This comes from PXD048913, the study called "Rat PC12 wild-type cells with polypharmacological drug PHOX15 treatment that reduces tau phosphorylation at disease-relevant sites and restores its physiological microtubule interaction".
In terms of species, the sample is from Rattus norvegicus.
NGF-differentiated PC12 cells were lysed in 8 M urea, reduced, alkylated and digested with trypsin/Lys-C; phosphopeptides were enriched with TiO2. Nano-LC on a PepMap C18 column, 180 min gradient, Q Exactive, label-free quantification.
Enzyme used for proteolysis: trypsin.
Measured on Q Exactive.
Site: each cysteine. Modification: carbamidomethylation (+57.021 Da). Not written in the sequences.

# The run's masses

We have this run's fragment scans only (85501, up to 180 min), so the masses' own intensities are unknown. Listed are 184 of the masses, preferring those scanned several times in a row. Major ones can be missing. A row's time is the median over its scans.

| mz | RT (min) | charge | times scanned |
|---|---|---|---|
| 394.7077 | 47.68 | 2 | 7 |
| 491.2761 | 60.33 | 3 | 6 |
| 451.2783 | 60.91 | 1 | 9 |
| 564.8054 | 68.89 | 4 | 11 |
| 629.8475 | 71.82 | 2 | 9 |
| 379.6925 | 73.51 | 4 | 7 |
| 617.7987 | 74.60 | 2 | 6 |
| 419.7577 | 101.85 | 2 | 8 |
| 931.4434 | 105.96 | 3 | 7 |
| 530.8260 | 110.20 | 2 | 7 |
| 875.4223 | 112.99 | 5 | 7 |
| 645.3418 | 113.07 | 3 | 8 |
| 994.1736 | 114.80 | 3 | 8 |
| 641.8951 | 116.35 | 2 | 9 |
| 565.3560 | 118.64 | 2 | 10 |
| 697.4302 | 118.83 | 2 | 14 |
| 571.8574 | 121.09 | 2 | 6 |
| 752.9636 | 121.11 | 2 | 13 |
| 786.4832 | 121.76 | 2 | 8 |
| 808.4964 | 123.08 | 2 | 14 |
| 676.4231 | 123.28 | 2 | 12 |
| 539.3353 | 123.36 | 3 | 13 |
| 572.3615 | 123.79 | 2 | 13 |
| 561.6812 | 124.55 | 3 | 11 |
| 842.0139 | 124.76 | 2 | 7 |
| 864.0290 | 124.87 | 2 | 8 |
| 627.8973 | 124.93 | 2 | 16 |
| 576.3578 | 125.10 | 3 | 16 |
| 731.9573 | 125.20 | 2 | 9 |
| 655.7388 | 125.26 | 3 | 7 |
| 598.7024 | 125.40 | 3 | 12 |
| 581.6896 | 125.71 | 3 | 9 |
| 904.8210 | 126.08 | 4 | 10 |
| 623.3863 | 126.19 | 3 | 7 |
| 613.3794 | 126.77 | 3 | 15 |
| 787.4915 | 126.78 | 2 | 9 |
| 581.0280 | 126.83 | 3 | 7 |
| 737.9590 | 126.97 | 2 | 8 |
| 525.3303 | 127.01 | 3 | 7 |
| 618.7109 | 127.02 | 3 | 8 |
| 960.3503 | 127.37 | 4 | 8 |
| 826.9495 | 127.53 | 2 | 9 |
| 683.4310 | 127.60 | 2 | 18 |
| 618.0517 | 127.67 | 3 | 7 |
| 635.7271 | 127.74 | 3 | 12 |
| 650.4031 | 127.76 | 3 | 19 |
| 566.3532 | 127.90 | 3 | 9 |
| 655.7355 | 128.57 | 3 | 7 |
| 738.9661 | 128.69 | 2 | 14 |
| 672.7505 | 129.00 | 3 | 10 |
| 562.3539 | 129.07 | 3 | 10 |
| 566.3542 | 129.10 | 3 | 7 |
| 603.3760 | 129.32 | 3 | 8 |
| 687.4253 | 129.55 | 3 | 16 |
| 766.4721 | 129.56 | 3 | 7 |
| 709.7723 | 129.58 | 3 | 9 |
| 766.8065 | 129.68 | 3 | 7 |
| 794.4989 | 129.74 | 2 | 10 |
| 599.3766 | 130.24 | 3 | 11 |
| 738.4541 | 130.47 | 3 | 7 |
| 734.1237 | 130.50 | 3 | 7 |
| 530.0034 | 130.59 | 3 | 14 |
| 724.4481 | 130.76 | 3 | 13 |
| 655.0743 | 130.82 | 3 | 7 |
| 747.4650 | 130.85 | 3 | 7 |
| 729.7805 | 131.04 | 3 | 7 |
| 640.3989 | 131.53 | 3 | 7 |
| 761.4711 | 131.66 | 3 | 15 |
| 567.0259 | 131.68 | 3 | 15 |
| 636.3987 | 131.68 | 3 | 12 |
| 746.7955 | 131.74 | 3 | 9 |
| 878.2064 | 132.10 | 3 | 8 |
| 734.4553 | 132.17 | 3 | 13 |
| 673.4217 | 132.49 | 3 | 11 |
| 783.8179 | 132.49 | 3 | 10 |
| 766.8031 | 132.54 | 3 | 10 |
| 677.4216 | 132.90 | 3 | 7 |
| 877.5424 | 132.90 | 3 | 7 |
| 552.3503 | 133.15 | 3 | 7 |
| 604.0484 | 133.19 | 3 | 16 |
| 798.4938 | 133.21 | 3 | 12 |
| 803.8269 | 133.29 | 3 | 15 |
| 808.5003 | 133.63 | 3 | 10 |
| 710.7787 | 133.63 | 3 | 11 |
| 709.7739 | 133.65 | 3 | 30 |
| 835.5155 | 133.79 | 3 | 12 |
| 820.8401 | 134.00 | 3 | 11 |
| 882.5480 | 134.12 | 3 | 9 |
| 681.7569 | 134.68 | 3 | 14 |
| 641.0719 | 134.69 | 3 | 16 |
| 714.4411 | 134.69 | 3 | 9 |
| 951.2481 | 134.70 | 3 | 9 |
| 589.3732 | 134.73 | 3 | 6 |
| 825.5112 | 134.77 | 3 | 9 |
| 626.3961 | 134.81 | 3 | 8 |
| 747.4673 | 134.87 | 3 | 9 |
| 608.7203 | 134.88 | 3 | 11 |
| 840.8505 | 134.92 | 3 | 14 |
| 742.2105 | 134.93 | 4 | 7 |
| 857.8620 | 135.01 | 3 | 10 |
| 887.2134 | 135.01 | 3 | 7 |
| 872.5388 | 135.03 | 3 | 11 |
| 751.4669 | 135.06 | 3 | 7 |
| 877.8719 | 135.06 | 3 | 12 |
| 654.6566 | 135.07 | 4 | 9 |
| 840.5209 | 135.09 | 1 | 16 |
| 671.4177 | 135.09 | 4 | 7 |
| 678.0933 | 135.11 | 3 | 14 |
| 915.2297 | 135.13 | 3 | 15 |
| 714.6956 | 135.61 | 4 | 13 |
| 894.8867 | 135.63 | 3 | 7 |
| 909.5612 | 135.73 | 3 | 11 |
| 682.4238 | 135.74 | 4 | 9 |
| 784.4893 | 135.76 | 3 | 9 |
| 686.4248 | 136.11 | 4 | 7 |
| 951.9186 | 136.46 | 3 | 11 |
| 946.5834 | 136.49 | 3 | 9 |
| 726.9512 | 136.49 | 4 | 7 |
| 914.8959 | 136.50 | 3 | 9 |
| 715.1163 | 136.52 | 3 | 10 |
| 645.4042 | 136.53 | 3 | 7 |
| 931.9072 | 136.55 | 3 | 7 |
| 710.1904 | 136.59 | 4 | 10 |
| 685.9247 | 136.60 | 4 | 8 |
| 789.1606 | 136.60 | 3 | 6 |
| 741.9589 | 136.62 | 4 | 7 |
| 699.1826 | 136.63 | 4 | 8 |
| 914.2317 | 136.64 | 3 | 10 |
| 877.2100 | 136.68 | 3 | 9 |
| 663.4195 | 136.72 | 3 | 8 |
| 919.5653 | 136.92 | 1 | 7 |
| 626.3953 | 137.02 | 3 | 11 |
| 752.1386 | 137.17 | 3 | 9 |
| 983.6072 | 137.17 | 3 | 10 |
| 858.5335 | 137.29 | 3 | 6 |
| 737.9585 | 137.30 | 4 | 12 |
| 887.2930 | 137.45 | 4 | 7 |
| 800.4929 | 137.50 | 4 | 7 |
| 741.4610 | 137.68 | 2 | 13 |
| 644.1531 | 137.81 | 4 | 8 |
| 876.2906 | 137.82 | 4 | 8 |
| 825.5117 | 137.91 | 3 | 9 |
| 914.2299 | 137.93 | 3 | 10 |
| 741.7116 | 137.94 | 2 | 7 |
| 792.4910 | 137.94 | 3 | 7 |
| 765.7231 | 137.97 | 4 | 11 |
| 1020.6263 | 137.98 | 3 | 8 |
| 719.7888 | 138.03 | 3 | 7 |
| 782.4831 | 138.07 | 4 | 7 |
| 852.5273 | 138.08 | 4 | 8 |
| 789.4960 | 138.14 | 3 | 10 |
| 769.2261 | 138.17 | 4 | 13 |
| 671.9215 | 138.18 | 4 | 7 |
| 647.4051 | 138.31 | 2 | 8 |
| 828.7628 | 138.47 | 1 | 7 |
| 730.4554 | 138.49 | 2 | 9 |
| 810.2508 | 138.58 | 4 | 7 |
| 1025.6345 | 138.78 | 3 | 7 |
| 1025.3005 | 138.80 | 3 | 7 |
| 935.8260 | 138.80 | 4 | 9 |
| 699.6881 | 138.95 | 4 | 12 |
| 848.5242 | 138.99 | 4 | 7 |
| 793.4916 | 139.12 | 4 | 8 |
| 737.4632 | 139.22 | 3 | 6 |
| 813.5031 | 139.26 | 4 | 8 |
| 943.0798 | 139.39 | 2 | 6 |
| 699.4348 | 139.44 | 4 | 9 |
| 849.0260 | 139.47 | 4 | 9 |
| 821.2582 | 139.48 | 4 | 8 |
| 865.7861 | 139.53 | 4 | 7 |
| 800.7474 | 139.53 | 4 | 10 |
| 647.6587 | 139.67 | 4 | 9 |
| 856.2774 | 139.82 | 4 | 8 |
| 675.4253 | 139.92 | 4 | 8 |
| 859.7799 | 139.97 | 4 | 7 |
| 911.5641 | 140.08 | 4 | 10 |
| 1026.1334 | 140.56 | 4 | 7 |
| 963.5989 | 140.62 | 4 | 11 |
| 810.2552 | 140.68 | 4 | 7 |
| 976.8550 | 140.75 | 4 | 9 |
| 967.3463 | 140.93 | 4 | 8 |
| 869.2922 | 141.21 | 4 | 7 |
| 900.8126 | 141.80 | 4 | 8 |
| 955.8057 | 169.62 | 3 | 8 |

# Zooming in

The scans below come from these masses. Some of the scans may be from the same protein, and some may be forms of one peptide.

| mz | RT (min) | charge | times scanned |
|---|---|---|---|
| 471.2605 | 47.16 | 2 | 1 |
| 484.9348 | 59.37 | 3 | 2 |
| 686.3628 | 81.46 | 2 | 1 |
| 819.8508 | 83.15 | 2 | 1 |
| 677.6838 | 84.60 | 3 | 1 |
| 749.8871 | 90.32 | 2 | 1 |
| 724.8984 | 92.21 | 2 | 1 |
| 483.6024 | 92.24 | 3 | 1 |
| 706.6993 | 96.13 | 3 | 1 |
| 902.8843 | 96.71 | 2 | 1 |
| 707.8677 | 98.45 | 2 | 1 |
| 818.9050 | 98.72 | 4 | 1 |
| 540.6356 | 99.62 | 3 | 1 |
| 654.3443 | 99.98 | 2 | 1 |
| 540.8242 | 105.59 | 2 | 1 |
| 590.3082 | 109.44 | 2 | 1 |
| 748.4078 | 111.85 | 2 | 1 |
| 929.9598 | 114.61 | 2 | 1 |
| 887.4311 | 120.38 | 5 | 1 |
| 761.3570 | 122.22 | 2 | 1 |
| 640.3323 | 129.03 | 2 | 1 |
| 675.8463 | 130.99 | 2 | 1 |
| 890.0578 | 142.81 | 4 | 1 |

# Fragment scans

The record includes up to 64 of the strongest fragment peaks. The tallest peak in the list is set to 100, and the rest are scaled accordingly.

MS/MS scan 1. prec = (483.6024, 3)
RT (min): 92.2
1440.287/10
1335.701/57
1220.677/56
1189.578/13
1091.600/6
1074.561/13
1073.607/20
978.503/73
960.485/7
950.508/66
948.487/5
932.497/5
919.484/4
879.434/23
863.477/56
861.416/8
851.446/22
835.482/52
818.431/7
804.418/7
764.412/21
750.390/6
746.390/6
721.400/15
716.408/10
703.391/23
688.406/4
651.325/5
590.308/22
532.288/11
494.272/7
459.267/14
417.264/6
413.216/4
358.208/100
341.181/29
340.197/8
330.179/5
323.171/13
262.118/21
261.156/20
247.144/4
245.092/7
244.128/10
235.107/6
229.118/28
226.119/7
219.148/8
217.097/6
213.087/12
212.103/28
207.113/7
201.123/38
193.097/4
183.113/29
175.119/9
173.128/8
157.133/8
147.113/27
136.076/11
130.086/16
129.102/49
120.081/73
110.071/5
Labelled peaks: 120.08 imm(F), 129.10 y1-H2O, 130.09 y1-NH3, 136.08 imm(Y), 147.11 y1, 201.12 a2, 212.10 internal PN, 229.12 b2, 244.13 y2-NH3, 261.16 y2, 340.20 y3-H2O, 341.18 y3-NH3, 358.21 y3, 532.29 internal DFLR, 804.42 y7, 1073.61 y9, 1074.56 b9-NH3, 1091.60 b9, 1220.68 y10, 1335.70 y11
Assignment: LDFLRPYSVPNK 99%
Protein: Proteasome subunit beta type-7 (Psmb7, Q9JHW0)

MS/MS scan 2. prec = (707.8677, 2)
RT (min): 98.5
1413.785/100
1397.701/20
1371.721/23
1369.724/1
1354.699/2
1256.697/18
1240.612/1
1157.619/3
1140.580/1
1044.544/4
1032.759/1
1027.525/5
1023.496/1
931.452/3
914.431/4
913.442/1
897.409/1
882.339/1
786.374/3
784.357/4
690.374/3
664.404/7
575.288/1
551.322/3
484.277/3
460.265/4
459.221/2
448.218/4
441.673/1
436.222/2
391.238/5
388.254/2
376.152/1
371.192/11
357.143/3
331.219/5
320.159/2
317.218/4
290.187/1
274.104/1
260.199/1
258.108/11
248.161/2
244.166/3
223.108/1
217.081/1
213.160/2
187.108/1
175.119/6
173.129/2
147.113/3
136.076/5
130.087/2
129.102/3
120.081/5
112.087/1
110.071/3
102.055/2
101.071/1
Labelled peaks: 101.07 imm(Q), 102.06 imm(E), 112.09 imm(R-NH3), 175.12 y1, 258.11 b2, 331.22 y2, 371.19 b3, 460.27 y3, 484.28 b4, 575.29 y4, 786.37 y6-NH3, 913.44 y7-H2O, 914.43 y7-NH3, 931.45 y7, 1027.53 y8-NH3, 1044.54 y8, 1157.62 y9, 1240.61 b10, 1256.70 y10
Assignment: [+43.0058]-DVLLQVEDERR 85%
Protein: Myosin-9 (Myh9, Q62812)

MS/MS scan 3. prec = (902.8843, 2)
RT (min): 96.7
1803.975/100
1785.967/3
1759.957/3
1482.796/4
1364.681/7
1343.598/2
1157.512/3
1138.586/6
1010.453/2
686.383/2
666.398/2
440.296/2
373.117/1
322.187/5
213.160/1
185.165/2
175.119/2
Labelled peaks: 175.12 y1, 373.12 b3-H2O, 1010.45 y8, 1157.51 y9, 1343.60 y10
Assignment: ETCAWFTENYEQAR 90%
Protein: GDP-L-fucose synthase (Gfus, A6HS39)
Likely also present: LVARPEPATGFTLEFR/2 at m/z 902.49, with 213.16 b2, 322.19 y2, 440.30 b4, 666.40 b6, 1138.59 y10, 1364.68 y12, 1482.80 b14

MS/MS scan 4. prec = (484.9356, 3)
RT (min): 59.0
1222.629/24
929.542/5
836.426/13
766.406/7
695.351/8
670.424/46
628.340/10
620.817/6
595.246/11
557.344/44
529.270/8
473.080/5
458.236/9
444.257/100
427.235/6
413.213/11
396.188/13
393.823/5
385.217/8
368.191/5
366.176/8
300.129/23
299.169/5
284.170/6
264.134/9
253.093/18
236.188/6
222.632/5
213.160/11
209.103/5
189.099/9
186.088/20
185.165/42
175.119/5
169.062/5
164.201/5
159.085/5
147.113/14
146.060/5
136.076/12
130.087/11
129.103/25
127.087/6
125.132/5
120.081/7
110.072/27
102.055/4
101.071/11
Labelled peaks: 101.07 imm(Q), 110.07 imm(H), 129.10 y1-H2O, 130.09 y1-NH3, 136.08 imm(Y), 147.11 y1, 185.17 a2, 213.16 b2, 284.17 y2, 458.24 y4, 529.27 y5, 620.82 y11(2+), 628.34 y6, 836.43 y8, 1222.63 y11-H2O
Assignment: VIQYLAHVASSHK 99%
Protein: Myosin-9 (Myh9, Q62812) (or a close relative)

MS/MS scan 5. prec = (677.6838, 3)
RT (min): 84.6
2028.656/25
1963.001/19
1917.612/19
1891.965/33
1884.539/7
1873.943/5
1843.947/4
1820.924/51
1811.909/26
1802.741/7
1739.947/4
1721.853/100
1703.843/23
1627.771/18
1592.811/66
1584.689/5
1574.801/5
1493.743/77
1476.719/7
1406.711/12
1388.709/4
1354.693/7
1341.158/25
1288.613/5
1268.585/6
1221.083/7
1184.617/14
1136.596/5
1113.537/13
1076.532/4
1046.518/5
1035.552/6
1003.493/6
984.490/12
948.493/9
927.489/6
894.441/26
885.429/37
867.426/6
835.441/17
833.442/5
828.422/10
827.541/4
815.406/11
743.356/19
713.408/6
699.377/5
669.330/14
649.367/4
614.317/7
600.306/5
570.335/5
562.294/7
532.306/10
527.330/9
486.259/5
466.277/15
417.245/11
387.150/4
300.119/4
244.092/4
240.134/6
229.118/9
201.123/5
Labelled peaks: 527.33 b5, 562.29 y5, 713.41 b6, 833.44 y8, 1076.53 y10
Assignment: RGSLLWNQQDGTLSATQR 90%
Protein: ER membrane protein complex subunit 10 (Emc10, Q6AYH6)
Likely also present: KEIDQEAAVEVSQLRDPQHDLER/4 at m/z 677.09, with 417.25 y3, 486.26 b4, 614.32 b5, 669.33 y5, 743.36 b6, 885.43 b8, 894.44 y7, 1113.54 b10, 1406.71 y11, 1493.74 y12, 1592.81 y13, 1721.85 y14, 1811.91 b16, 1820.92 y15, 1891.97 y16, 1963.00 y17

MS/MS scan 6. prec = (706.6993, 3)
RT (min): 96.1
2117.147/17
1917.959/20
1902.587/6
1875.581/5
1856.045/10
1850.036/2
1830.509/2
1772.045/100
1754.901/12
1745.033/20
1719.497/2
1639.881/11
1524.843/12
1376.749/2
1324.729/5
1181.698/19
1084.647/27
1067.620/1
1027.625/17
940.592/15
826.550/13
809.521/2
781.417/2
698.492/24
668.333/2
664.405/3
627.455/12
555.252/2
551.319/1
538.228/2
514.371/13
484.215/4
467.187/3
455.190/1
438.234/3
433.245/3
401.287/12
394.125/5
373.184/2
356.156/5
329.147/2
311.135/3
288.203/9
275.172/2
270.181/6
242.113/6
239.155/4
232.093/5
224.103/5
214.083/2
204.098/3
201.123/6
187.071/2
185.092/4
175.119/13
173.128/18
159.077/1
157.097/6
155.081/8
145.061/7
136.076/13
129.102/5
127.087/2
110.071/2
Labelled peaks: 136.08 imm(Y), 173.13 a2, 175.12 y1, 201.12 b2, 1324.73 y13, 1524.84 y15, 1639.88 y16, 1754.90 y17, 1917.96 y18
Assignment: SIYDDISSPGLGSTPLPSRR 90%
Protein: Nucleoporin NUP35 (Nup35, Q68FY1)
Likely also present: SGSPGSNQALLLLR/2 at m/z 706.90, with 145.06 b2, 232.09 b3, 288.20 y2, 329.15 b4, 401.29 y3, 514.37 y4, 627.46 y5, 698.49 y6, 826.55 y7, 940.59 y8, 1027.63 y9, 1084.65 y10, 1181.70 y11

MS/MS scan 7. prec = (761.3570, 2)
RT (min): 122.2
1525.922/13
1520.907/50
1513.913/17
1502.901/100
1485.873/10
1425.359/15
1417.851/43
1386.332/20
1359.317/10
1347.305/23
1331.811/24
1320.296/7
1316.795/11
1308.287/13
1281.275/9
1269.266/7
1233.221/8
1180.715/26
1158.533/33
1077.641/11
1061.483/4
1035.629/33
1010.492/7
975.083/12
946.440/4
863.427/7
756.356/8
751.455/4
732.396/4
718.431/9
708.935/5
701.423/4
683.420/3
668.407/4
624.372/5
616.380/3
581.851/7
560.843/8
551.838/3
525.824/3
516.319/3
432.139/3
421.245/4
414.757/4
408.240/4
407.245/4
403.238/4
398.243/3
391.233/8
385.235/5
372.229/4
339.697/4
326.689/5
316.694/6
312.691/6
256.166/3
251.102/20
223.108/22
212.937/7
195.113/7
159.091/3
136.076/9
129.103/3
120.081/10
Labelled peaks: 120.08 imm(F), 129.10 y1-H2O, 136.08 imm(Y), 223.11 a2, 251.10 b2, 391.23 y3, 946.44 y7, 1061.48 y8, 1158.53 y9
Assignment: SYLPDFCFTPFK 90%
Protein: GDP-L-fucose synthase (Gfus, A6HS39)

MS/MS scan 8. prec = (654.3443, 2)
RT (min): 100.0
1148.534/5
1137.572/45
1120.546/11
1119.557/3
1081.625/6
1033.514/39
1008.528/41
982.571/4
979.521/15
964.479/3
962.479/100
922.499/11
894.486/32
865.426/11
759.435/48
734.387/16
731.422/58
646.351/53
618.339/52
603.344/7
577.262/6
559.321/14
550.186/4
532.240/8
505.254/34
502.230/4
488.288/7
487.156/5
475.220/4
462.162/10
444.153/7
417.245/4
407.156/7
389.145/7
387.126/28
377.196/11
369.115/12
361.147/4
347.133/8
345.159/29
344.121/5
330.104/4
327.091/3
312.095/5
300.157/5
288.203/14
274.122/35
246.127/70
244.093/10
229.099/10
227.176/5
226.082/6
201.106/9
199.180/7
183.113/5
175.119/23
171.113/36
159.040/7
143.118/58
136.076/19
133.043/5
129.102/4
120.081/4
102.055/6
Labelled peaks: 102.06 imm(E), 136.08 imm(Y), 143.12 a2, 171.11 b2, 175.12 y1, 300.16 b3, 377.20 y3, 389.15 internal ENY-H2O, 407.16 internal ENY, 505.25 y4, 577.26 b5, 618.34 y5, 731.42 y6, 894.49 y7, 1008.53 y8, 1119.56 y9-H2O, 1120.55 y9-NH3, 1137.57 y9
Assignment: AVENYLIQMAR 99%
Protein: Programmed cell death protein 5 (Pdcd5, M0RAY1)
Likely also present: CLAPMMSEVIR/2 at m/z 653.82, with 274.12 b2, 288.20 y2, 345.16 b3, 603.34 y5, 734.39 y6, 865.43 y7, 962.48 y8, 1033.51 y9

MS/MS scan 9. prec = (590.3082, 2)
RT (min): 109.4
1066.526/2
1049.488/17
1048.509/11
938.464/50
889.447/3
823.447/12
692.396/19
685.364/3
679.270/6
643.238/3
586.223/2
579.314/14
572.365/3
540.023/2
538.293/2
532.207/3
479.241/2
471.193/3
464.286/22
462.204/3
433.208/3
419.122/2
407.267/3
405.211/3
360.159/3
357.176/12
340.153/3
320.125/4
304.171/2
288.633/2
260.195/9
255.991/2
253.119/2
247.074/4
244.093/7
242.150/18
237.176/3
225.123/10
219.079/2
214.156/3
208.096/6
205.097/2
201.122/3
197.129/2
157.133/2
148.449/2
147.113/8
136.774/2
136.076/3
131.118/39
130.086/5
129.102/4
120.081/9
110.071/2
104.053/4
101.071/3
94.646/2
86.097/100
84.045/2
Labelled peaks: 84.05 imm(Q-NH3), 86.10 imm(L/I), 101.07 imm(Q), 104.05 imm(M), 120.08 imm(F), 129.10 y1-H2O, 130.09 y1-NH3, 147.11 y1, 205.10 internal GF, 214.16 a2, 219.08 internal DM-CO, 225.12 b2-NH3, 242.15 b2, 244.09 internal QD, 247.07 internal DM, 260.20 y2, 320.13 internal DGF, 340.15 b3-NH3, 357.18 b3, 360.16 internal DML, 407.27 y3, 433.21 internal LDGF, 464.29 y4, 471.19 b4-NH3, 579.31 y5, 692.40 y6, 823.45 y7, 938.46 y8, 1048.51 y9-H2O, 1049.49 y9-NH3, 1066.53 y9
Assignment: LQDMLDGFIK 99%
Protein: Eukaryotic translation initiation factor 5 (Eif5, Q07205)

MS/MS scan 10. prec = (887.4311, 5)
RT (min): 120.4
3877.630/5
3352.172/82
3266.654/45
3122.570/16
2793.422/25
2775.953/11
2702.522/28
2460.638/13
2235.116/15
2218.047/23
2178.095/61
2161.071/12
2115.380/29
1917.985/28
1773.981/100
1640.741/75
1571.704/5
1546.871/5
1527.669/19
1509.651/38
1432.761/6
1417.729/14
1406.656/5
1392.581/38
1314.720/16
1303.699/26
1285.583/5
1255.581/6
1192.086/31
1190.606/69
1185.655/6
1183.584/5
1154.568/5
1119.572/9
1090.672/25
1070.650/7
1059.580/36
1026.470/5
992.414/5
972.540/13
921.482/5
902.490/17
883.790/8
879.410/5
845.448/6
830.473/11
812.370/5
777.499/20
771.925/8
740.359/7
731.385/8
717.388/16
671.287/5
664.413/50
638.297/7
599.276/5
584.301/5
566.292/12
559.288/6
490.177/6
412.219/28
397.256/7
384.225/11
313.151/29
Labelled peaks: 313.15 internal PTN, 397.26 y3, 412.22 internal PTNV, 559.29 internal PTNVF, 638.30 b5, 664.41 y6, 671.29 b11(2+), 777.50 y7, 812.37 b14-NH3(2+), 992.41 b8, 1070.65 y10, 1314.72 y12, 1509.65 b13-H2O, 1527.67 b13, 1640.74 b14, 1917.99 y17, 2161.07 y19-NH3, 2178.10 y19, 2235.12 y20, 2793.42 y25
Assignment: AYFQQHGCTFTSVIPTNVFGPYDNFNIEDGHVLPGLIHK 90%
Protein: GDP-L-fucose synthase (Gfus, A6HS39)
Likely also present: EQVNLMSAAISELNVR/2 at m/z 887.46, with 584.30 b5, 717.39 y6, 830.47 y7, 1059.58 y10, 1303.70 y12

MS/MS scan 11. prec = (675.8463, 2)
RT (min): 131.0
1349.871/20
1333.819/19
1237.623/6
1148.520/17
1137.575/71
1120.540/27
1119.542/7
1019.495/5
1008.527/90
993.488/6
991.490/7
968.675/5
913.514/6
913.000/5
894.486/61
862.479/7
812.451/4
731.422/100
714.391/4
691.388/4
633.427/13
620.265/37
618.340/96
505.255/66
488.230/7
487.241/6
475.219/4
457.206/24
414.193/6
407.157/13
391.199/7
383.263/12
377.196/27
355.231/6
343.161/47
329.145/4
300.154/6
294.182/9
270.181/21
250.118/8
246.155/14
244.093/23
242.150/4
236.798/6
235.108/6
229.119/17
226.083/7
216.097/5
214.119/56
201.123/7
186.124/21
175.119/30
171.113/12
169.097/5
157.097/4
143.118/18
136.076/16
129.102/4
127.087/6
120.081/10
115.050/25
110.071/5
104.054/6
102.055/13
Against scan 8, the neutral mass is about 43.00 Da heavier. The peaks in common include that scan's y1, y3, y4, y5, y6, y7, y8 and y9. Moved by the same mass: that scan's b2 to 214.12, b3 to 343.16, b5 to 620.27.
Labelled peaks: 102.06 imm(E), 104.05 imm(M), 115.05 b1, 136.08 imm(Y), 175.12 y1, 186.12 a2, 201.12 internal VE-CO, 214.12 b2, 216.10 internal EN-CO, 226.08 internal EN-H2O, 229.12 internal VE, 242.15 internal IQ, 244.09 internal EN, 246.16 y2, 343.16 b3, 355.23 internal LIQ, 377.20 y3, 391.20 internal NYL, 407.16 internal ENY, 457.21 b4, 487.24 y4-H2O, 488.23 y4-NH3, 505.26 y4, 618.34 y5, 620.27 b5, 714.39 y6-NH3, 731.42 y6, 894.49 y7, 1008.53 y8, 1120.54 y9-NH3, 1137.58 y9
Assignment: [+43.0058]-AVENYLIQMAR 90%
Protein: Programmed cell death protein 5 (Pdcd5, M0RAY1)

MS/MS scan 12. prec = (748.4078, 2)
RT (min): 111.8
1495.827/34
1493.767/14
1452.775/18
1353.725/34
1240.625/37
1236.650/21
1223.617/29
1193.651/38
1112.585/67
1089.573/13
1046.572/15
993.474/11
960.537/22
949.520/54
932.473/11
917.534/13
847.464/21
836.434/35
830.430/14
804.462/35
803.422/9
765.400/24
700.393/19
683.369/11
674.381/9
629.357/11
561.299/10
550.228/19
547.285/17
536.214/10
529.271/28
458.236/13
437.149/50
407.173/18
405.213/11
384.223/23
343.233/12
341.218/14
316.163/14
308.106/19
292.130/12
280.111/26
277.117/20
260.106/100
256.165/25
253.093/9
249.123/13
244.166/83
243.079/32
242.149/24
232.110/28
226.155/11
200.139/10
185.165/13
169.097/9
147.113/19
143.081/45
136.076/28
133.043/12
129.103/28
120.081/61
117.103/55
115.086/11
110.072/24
Relative to scan 4, this peptide measures about 43.02 Da heavier. The peaks in common include scan 4's y1, y4, y5 and y8.
Labelled peaks: 110.07 imm(H), 115.09 a1, 129.10 y1-H2O, 136.08 imm(Y), 143.08 b1, 147.11 y1, 256.17 b2, 384.22 b3, 405.21 internal IQY, 458.24 y4, 529.27 y5, 547.29 b4, 765.40 y7, 836.43 y8, 949.52 y9, 1112.59 y10, 1223.62 y11-NH3, 1353.73 y12
Assignment: [+43.0058]-VIQYLAHVASSHK 80%
Protein: Myosin-9 (Myh9, Q62812) (or a close relative), if the peptide is right

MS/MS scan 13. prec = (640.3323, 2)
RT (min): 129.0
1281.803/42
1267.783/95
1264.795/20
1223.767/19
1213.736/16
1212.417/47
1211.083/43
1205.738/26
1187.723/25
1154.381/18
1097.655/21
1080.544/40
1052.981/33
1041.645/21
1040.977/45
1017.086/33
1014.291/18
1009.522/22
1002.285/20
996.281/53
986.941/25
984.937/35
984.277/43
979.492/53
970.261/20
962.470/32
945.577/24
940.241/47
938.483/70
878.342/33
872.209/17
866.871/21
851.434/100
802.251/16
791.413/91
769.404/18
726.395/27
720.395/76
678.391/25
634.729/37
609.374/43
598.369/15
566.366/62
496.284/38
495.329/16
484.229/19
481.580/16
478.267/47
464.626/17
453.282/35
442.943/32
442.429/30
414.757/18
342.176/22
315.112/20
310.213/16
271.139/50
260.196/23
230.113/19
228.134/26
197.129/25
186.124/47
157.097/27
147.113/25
Labelled peaks: 157.10 b1, 271.14 b2, 342.18 b3, 791.41 y7, 938.48 y8, 1009.52 y9
Assignment: [+43.0058]-LNAFGNAFLNR 40%
Protein: EH domain-containing protein 1 (Ehd1, Q641Z6) (or a close relative), if the peptide is right

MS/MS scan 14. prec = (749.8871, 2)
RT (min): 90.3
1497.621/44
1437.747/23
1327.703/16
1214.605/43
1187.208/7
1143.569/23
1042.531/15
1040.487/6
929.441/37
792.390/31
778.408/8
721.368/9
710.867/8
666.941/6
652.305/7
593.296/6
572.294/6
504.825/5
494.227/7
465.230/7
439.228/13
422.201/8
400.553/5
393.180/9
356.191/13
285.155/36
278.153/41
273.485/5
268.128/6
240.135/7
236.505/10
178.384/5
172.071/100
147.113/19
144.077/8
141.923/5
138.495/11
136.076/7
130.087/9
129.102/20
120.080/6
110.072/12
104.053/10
Labelled peaks: 104.05 imm(M), 110.07 imm(H), 129.10 y1-H2O, 130.09 y1-NH3, 144.08 a1, 147.11 y1, 172.07 b1, 268.13 b2-NH3, 278.15 y2, 285.16 b2, 356.19 b3, 393.18 y3, 439.23 b4-H2O, 465.23 y8(2+), 494.23 y4, 572.29 y10(2+), 593.30 y5, 792.39 y7, 929.44 y8, 1042.53 y9, 1143.57 y10, 1214.61 y11, 1327.70 y12
Assignment: [+43.0058]-QIATLHAQVTDMK 90%
Protein: Myosin-9 (Myh9, Q62812)

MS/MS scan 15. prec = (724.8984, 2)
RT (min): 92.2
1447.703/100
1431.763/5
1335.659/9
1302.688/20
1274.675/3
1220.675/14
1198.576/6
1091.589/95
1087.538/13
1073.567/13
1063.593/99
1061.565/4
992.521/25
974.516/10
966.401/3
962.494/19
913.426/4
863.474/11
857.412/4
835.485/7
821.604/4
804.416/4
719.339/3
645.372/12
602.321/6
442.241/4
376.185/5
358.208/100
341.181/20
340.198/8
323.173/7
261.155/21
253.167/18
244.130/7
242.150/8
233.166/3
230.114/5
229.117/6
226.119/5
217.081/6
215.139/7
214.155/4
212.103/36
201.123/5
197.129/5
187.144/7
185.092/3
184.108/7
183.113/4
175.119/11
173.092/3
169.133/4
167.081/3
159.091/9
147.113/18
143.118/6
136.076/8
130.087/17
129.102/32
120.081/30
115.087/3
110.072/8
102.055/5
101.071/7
The same neutral mass as scan 1, at another charge and at about the same time. The peaks in common include scan 1's b2, b9, y1, y2, y3, y7 and y10.
Labelled peaks: 120.08 imm(F), 129.10 y1-H2O, 130.09 y1-NH3, 136.08 imm(Y), 147.11 y1, 169.13 internal VP-CO, 184.11 internal PN-CO, 197.13 internal VP, 201.12 a2, 212.10 internal PN, 229.12 b2, 244.13 y2-NH3, 261.16 y2, 340.20 y3-H2O, 341.18 y3-NH3, 358.21 y3, 376.19 b3, 602.32 y10-NH3(2+), 645.37 b5, 804.42 y7, 974.52 b8-H2O, 992.52 b8, 1063.59 a9, 1073.57 b9-H2O, 1091.59 b9, 1220.68 y10, 1302.69 b11
Assignment: LDFLRPYSVPNK 99%
Protein: Proteasome subunit beta type-7 (Psmb7, Q9JHW0)

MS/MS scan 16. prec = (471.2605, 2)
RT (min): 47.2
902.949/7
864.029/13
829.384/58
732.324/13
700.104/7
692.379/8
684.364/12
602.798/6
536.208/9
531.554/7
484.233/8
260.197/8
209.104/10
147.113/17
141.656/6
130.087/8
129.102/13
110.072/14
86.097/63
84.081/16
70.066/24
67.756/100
Labelled peaks: no assignments
Assignment: unidentified

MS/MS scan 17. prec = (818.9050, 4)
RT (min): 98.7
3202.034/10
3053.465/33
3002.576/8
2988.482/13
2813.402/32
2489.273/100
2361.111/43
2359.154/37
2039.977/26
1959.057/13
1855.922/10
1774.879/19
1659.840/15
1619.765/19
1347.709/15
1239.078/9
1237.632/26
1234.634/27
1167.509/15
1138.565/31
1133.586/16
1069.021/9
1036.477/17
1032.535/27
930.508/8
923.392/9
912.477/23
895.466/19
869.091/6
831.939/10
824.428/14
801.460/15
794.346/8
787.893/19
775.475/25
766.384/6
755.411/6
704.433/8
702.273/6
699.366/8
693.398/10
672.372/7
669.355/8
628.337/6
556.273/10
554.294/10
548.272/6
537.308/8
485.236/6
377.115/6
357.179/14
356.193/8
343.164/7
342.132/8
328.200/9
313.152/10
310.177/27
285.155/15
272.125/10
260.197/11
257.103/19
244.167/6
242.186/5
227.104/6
Labelled peaks: 272.13 internal AAE, 285.16 b4, 310.18 y2, 313.15 internal PSQ, 328.20 a5, 342.13 internal DPE, 343.16 internal AAEA, 356.19 b5, 377.12 internal CTD, 485.24 b6, 537.31 y4, 556.27 b7, 669.36 b8, 693.40 y6, 702.27 internal PEVCTD, 824.43 y7, 895.47 y8, 912.48 b10, 1032.54 y9, 1133.59 y10, 1138.57 b12, 1234.63 y11, 1237.63 b13, 1347.71 y12, 1659.84 y15, 1774.88 y16, 2361.11 y21, 2988.48 y27
Assignment: GGVAAEALKDPEVCTDPSQLTTHAMGVNIYK 99%
Protein: Large ribosomal subunit protein mL54 (Mrpl54, A6K8A2)

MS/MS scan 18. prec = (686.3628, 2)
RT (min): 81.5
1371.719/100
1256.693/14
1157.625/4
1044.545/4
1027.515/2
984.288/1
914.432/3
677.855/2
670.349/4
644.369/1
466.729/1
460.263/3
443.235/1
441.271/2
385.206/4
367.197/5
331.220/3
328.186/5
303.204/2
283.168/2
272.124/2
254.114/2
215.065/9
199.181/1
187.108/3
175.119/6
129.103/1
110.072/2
Relative to scan 2, the neutral mass is about 43.01 Da lighter. Recurring here: scan 2's y1, y2, y3, y8, y9 and y10. Shifted by that mass: scan 2's b3 to 328.19, b4 to 441.27.
Labelled peaks: 175.12 y1, 187.11 a2, 328.19 b3, 331.22 y2, 441.27 b4, 443.24 y3-NH3, 460.26 y3, 677.86 precursor-NH3(2+), 914.43 y7-NH3, 1027.52 y8-NH3, 1044.55 y8, 1157.63 y9, 1256.69 y10, 1371.72 precursor
Assignment: DVLLQVEDERR 99%
Protein: Myosin-9 (Myh9, Q62812)

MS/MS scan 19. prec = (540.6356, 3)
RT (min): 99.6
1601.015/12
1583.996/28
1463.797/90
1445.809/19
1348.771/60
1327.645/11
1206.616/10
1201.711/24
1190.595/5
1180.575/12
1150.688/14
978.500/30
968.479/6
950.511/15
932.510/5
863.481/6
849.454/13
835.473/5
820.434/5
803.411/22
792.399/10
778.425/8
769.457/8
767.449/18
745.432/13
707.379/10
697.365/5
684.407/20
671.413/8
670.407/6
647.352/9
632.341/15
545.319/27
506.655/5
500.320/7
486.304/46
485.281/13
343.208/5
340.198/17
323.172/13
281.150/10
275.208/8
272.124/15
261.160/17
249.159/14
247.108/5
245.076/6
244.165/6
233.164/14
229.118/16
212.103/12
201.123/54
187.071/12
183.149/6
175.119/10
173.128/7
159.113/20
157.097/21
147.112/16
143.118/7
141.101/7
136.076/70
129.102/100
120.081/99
Labelled peaks: 120.08 imm(F), 129.10 a1, 136.08 imm(Y), 147.11 y1, 157.10 b1, 212.10 internal PN, 233.16 internal FL-CO, 261.16 internal FL, 272.12 b2, 275.21 y2, 340.20 internal PNK, 486.30 y4, 835.47 y7, 932.51 y8, 1201.71 y10, 1348.77 y11, 1463.80 y12
Assignment: [+43.0058]-LDFLRPYSVPNKK 85%
Protein: Proteasome subunit beta type-7 (Psmb7, Q9JHW0)

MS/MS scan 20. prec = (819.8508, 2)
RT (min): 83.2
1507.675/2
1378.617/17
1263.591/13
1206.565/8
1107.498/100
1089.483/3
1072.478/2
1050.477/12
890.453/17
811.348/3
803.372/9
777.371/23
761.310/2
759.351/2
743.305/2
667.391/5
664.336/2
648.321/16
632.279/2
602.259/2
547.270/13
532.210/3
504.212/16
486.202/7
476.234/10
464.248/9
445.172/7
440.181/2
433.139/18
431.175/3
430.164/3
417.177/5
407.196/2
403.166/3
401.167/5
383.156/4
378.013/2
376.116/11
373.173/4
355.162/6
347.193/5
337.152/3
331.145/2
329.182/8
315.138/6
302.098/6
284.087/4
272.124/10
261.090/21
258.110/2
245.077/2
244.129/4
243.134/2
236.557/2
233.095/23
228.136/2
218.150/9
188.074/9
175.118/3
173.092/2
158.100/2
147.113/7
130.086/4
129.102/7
Labelled peaks: 129.10 y1-H2O, 130.09 y1-NH3, 147.11 y1, 173.09 internal TA, 218.15 y2, 233.10 a2, 243.13 internal LE, 245.08 internal ED, 261.09 b2, 272.12 internal DGV, 284.09 internal EDG-H2O, 302.10 internal EDG, 329.18 y3-H2O, 331.15 internal GCL, 347.19 y3, 376.12 b3, 401.17 internal EDGV, 403.17 internal CLE, 431.18 internal ETAE, 433.14 b4, 476.23 y4, 504.21 a5, 532.21 b5, 547.27 y5, 648.32 y6, 759.35 y7-H2O, 777.37 y7, 811.35 precursor-NH3(2+), 890.45 y8, 1050.48 y9, 1089.48 y10-H2O, 1107.50 y10, 1206.57 y11, 1263.59 y12, 1378.62 y13, 1507.68 y14
Assignment: MEDGVGCLETAEEAK 99%
Protein: Myosin-9 (Myh9, Q62812)

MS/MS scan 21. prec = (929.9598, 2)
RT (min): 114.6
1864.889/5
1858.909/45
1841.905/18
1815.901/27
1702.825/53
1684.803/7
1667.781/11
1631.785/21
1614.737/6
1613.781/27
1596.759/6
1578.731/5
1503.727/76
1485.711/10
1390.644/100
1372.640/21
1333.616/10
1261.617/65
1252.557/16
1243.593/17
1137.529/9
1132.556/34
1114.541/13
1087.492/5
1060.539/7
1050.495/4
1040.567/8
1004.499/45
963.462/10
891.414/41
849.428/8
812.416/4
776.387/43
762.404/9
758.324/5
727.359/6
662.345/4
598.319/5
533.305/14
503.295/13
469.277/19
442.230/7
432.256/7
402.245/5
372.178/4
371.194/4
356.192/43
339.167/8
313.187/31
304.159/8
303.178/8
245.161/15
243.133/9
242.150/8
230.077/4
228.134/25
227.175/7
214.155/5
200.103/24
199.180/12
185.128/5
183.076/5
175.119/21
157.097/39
Labelled peaks: 157.10 b1, 175.12 y1, 200.10 internal AQ, 214.16 internal QL-CO, 228.13 b2, 230.08 internal DN, 242.15 internal QL, 243.13 internal LE, 304.16 y2, 313.19 internal AQL, 339.17 b3-NH3, 356.19 b3, 371.19 internal QLE, 372.18 internal LEE, 432.26 y3, 442.23 internal AQLE, 469.28 b4, 533.31 y4, 598.32 b5, 662.35 y5, 727.36 b6, 776.39 y6, 891.41 y7, 1004.50 y8, 1114.54 y9-H2O, 1132.56 y9, 1243.59 y10-H2O, 1372.64 y11-H2O, 1390.64 y11, 1485.71 y12-H2O, 1503.73 y12, 1613.78 y13-H2O, 1631.79 y13, 1667.78 b14-NH3, 1684.80 b14, 1702.83 y14, 1858.91 precursor
Assignment: [+43.0058]-IAQLEEQLDNETKER 90%
Protein: Myosin-9 (Myh9, Q62812)

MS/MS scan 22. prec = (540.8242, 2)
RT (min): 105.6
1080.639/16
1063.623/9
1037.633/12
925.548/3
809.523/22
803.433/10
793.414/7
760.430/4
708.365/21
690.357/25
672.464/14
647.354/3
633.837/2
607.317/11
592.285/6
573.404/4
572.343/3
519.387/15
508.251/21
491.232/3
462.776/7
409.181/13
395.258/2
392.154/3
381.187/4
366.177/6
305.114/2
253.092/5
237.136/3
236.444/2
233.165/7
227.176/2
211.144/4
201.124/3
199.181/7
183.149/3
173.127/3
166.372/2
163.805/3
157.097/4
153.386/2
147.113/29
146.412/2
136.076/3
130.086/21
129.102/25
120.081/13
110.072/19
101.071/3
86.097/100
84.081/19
Labelled peaks: no assignments
Assignment: unidentified

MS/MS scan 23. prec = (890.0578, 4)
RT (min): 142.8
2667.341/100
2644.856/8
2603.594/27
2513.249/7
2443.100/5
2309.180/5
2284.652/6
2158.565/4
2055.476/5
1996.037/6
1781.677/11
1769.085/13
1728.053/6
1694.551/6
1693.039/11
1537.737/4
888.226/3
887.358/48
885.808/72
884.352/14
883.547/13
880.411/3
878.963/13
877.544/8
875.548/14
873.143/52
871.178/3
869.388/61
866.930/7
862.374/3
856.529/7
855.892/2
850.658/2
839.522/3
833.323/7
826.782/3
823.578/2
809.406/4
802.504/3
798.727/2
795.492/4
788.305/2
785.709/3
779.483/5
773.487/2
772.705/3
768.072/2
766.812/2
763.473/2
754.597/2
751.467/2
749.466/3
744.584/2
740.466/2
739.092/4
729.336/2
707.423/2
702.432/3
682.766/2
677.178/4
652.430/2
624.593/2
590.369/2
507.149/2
Labelled peaks: no assignments
Assignment: unknown

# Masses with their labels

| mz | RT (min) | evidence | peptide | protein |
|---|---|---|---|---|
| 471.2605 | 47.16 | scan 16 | unassigned | - |
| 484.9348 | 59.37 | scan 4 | VIQYLAHVASSHK | Myh9 (or a close relative) |
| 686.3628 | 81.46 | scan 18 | DVLLQVEDERR | Myh9 |
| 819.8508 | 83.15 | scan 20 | MEDGVGCLETAEEAK | Myh9 |
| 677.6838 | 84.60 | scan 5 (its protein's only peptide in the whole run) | RGSLLWNQQDGTLSATQR | Emc10 (rests on one peptide) |
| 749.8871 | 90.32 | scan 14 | [+43.0058]-QIATLHAQVTDMK | Myh9 |
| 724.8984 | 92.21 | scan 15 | LDFLRPYSVPNK | Psmb7 |
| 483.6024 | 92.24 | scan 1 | LDFLRPYSVPNK | Psmb7 |
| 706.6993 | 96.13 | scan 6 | SIYDDISSPGLGSTPLPSRR | Nup35 |
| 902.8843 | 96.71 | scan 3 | ETCAWFTENYEQAR | Gfus |
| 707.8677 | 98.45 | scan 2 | [+43.0058]-DVLLQVEDERR | Myh9 |
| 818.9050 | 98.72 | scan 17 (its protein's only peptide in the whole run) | GGVAAEALKDPEVCTDPSQLTTHAMGVNIYK | Mrpl54 (rests on one peptide) |
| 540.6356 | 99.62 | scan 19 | [+43.0058]-LDFLRPYSVPNKK | Psmb7 |
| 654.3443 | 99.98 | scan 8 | AVENYLIQMAR | Pdcd5 |
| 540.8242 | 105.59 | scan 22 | unassigned | - |
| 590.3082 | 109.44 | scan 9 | LQDMLDGFIK | Eif5 |
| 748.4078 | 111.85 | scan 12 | [+43.0058]-VIQYLAHVASSHK (uncertain) | Myh9 (or a close relative), if the peptide is right |
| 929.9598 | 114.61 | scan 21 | [+43.0058]-IAQLEEQLDNETKER | Myh9 |
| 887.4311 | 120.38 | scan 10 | AYFQQHGCTFTSVIPTNVFGPYDNFNIEDGHVLPGLIHK | Gfus |
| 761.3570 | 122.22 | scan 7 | SYLPDFCFTPFK | Gfus |
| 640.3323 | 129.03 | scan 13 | [+43.0058]-LNAFGNAFLNR (only a guess) | Ehd1 (or a close relative), if the peptide is right |
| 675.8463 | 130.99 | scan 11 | [+43.0058]-AVENYLIQMAR | Pdcd5 |
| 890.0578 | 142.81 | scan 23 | unassigned | - |

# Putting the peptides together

- Scans 1, 15 and 19: 2 peptides of Proteasome subunit beta type-7 (Psmb7, Q9JHW0). These scans cover residues 226-238 of its 277 residues.
- Scans 2, 4, 14, 18, 20 and 21: 5 peptides of Myosin-9 (Myh9, Q62812). These scans cover residues 187-199, 1359-1371, 1374-1388, 1817-1831 and 1847-1857 of its 1961 residues. 1 of the peptides could also come from a close relative. Scan 12 may belong here too.
- Scans 3, 7 and 10: 3 peptides of GDP-L-fucose synthase (Gfus, A6HS39). These scans cover residues 156-194, 291-302 and 307-320 of its 321 residues.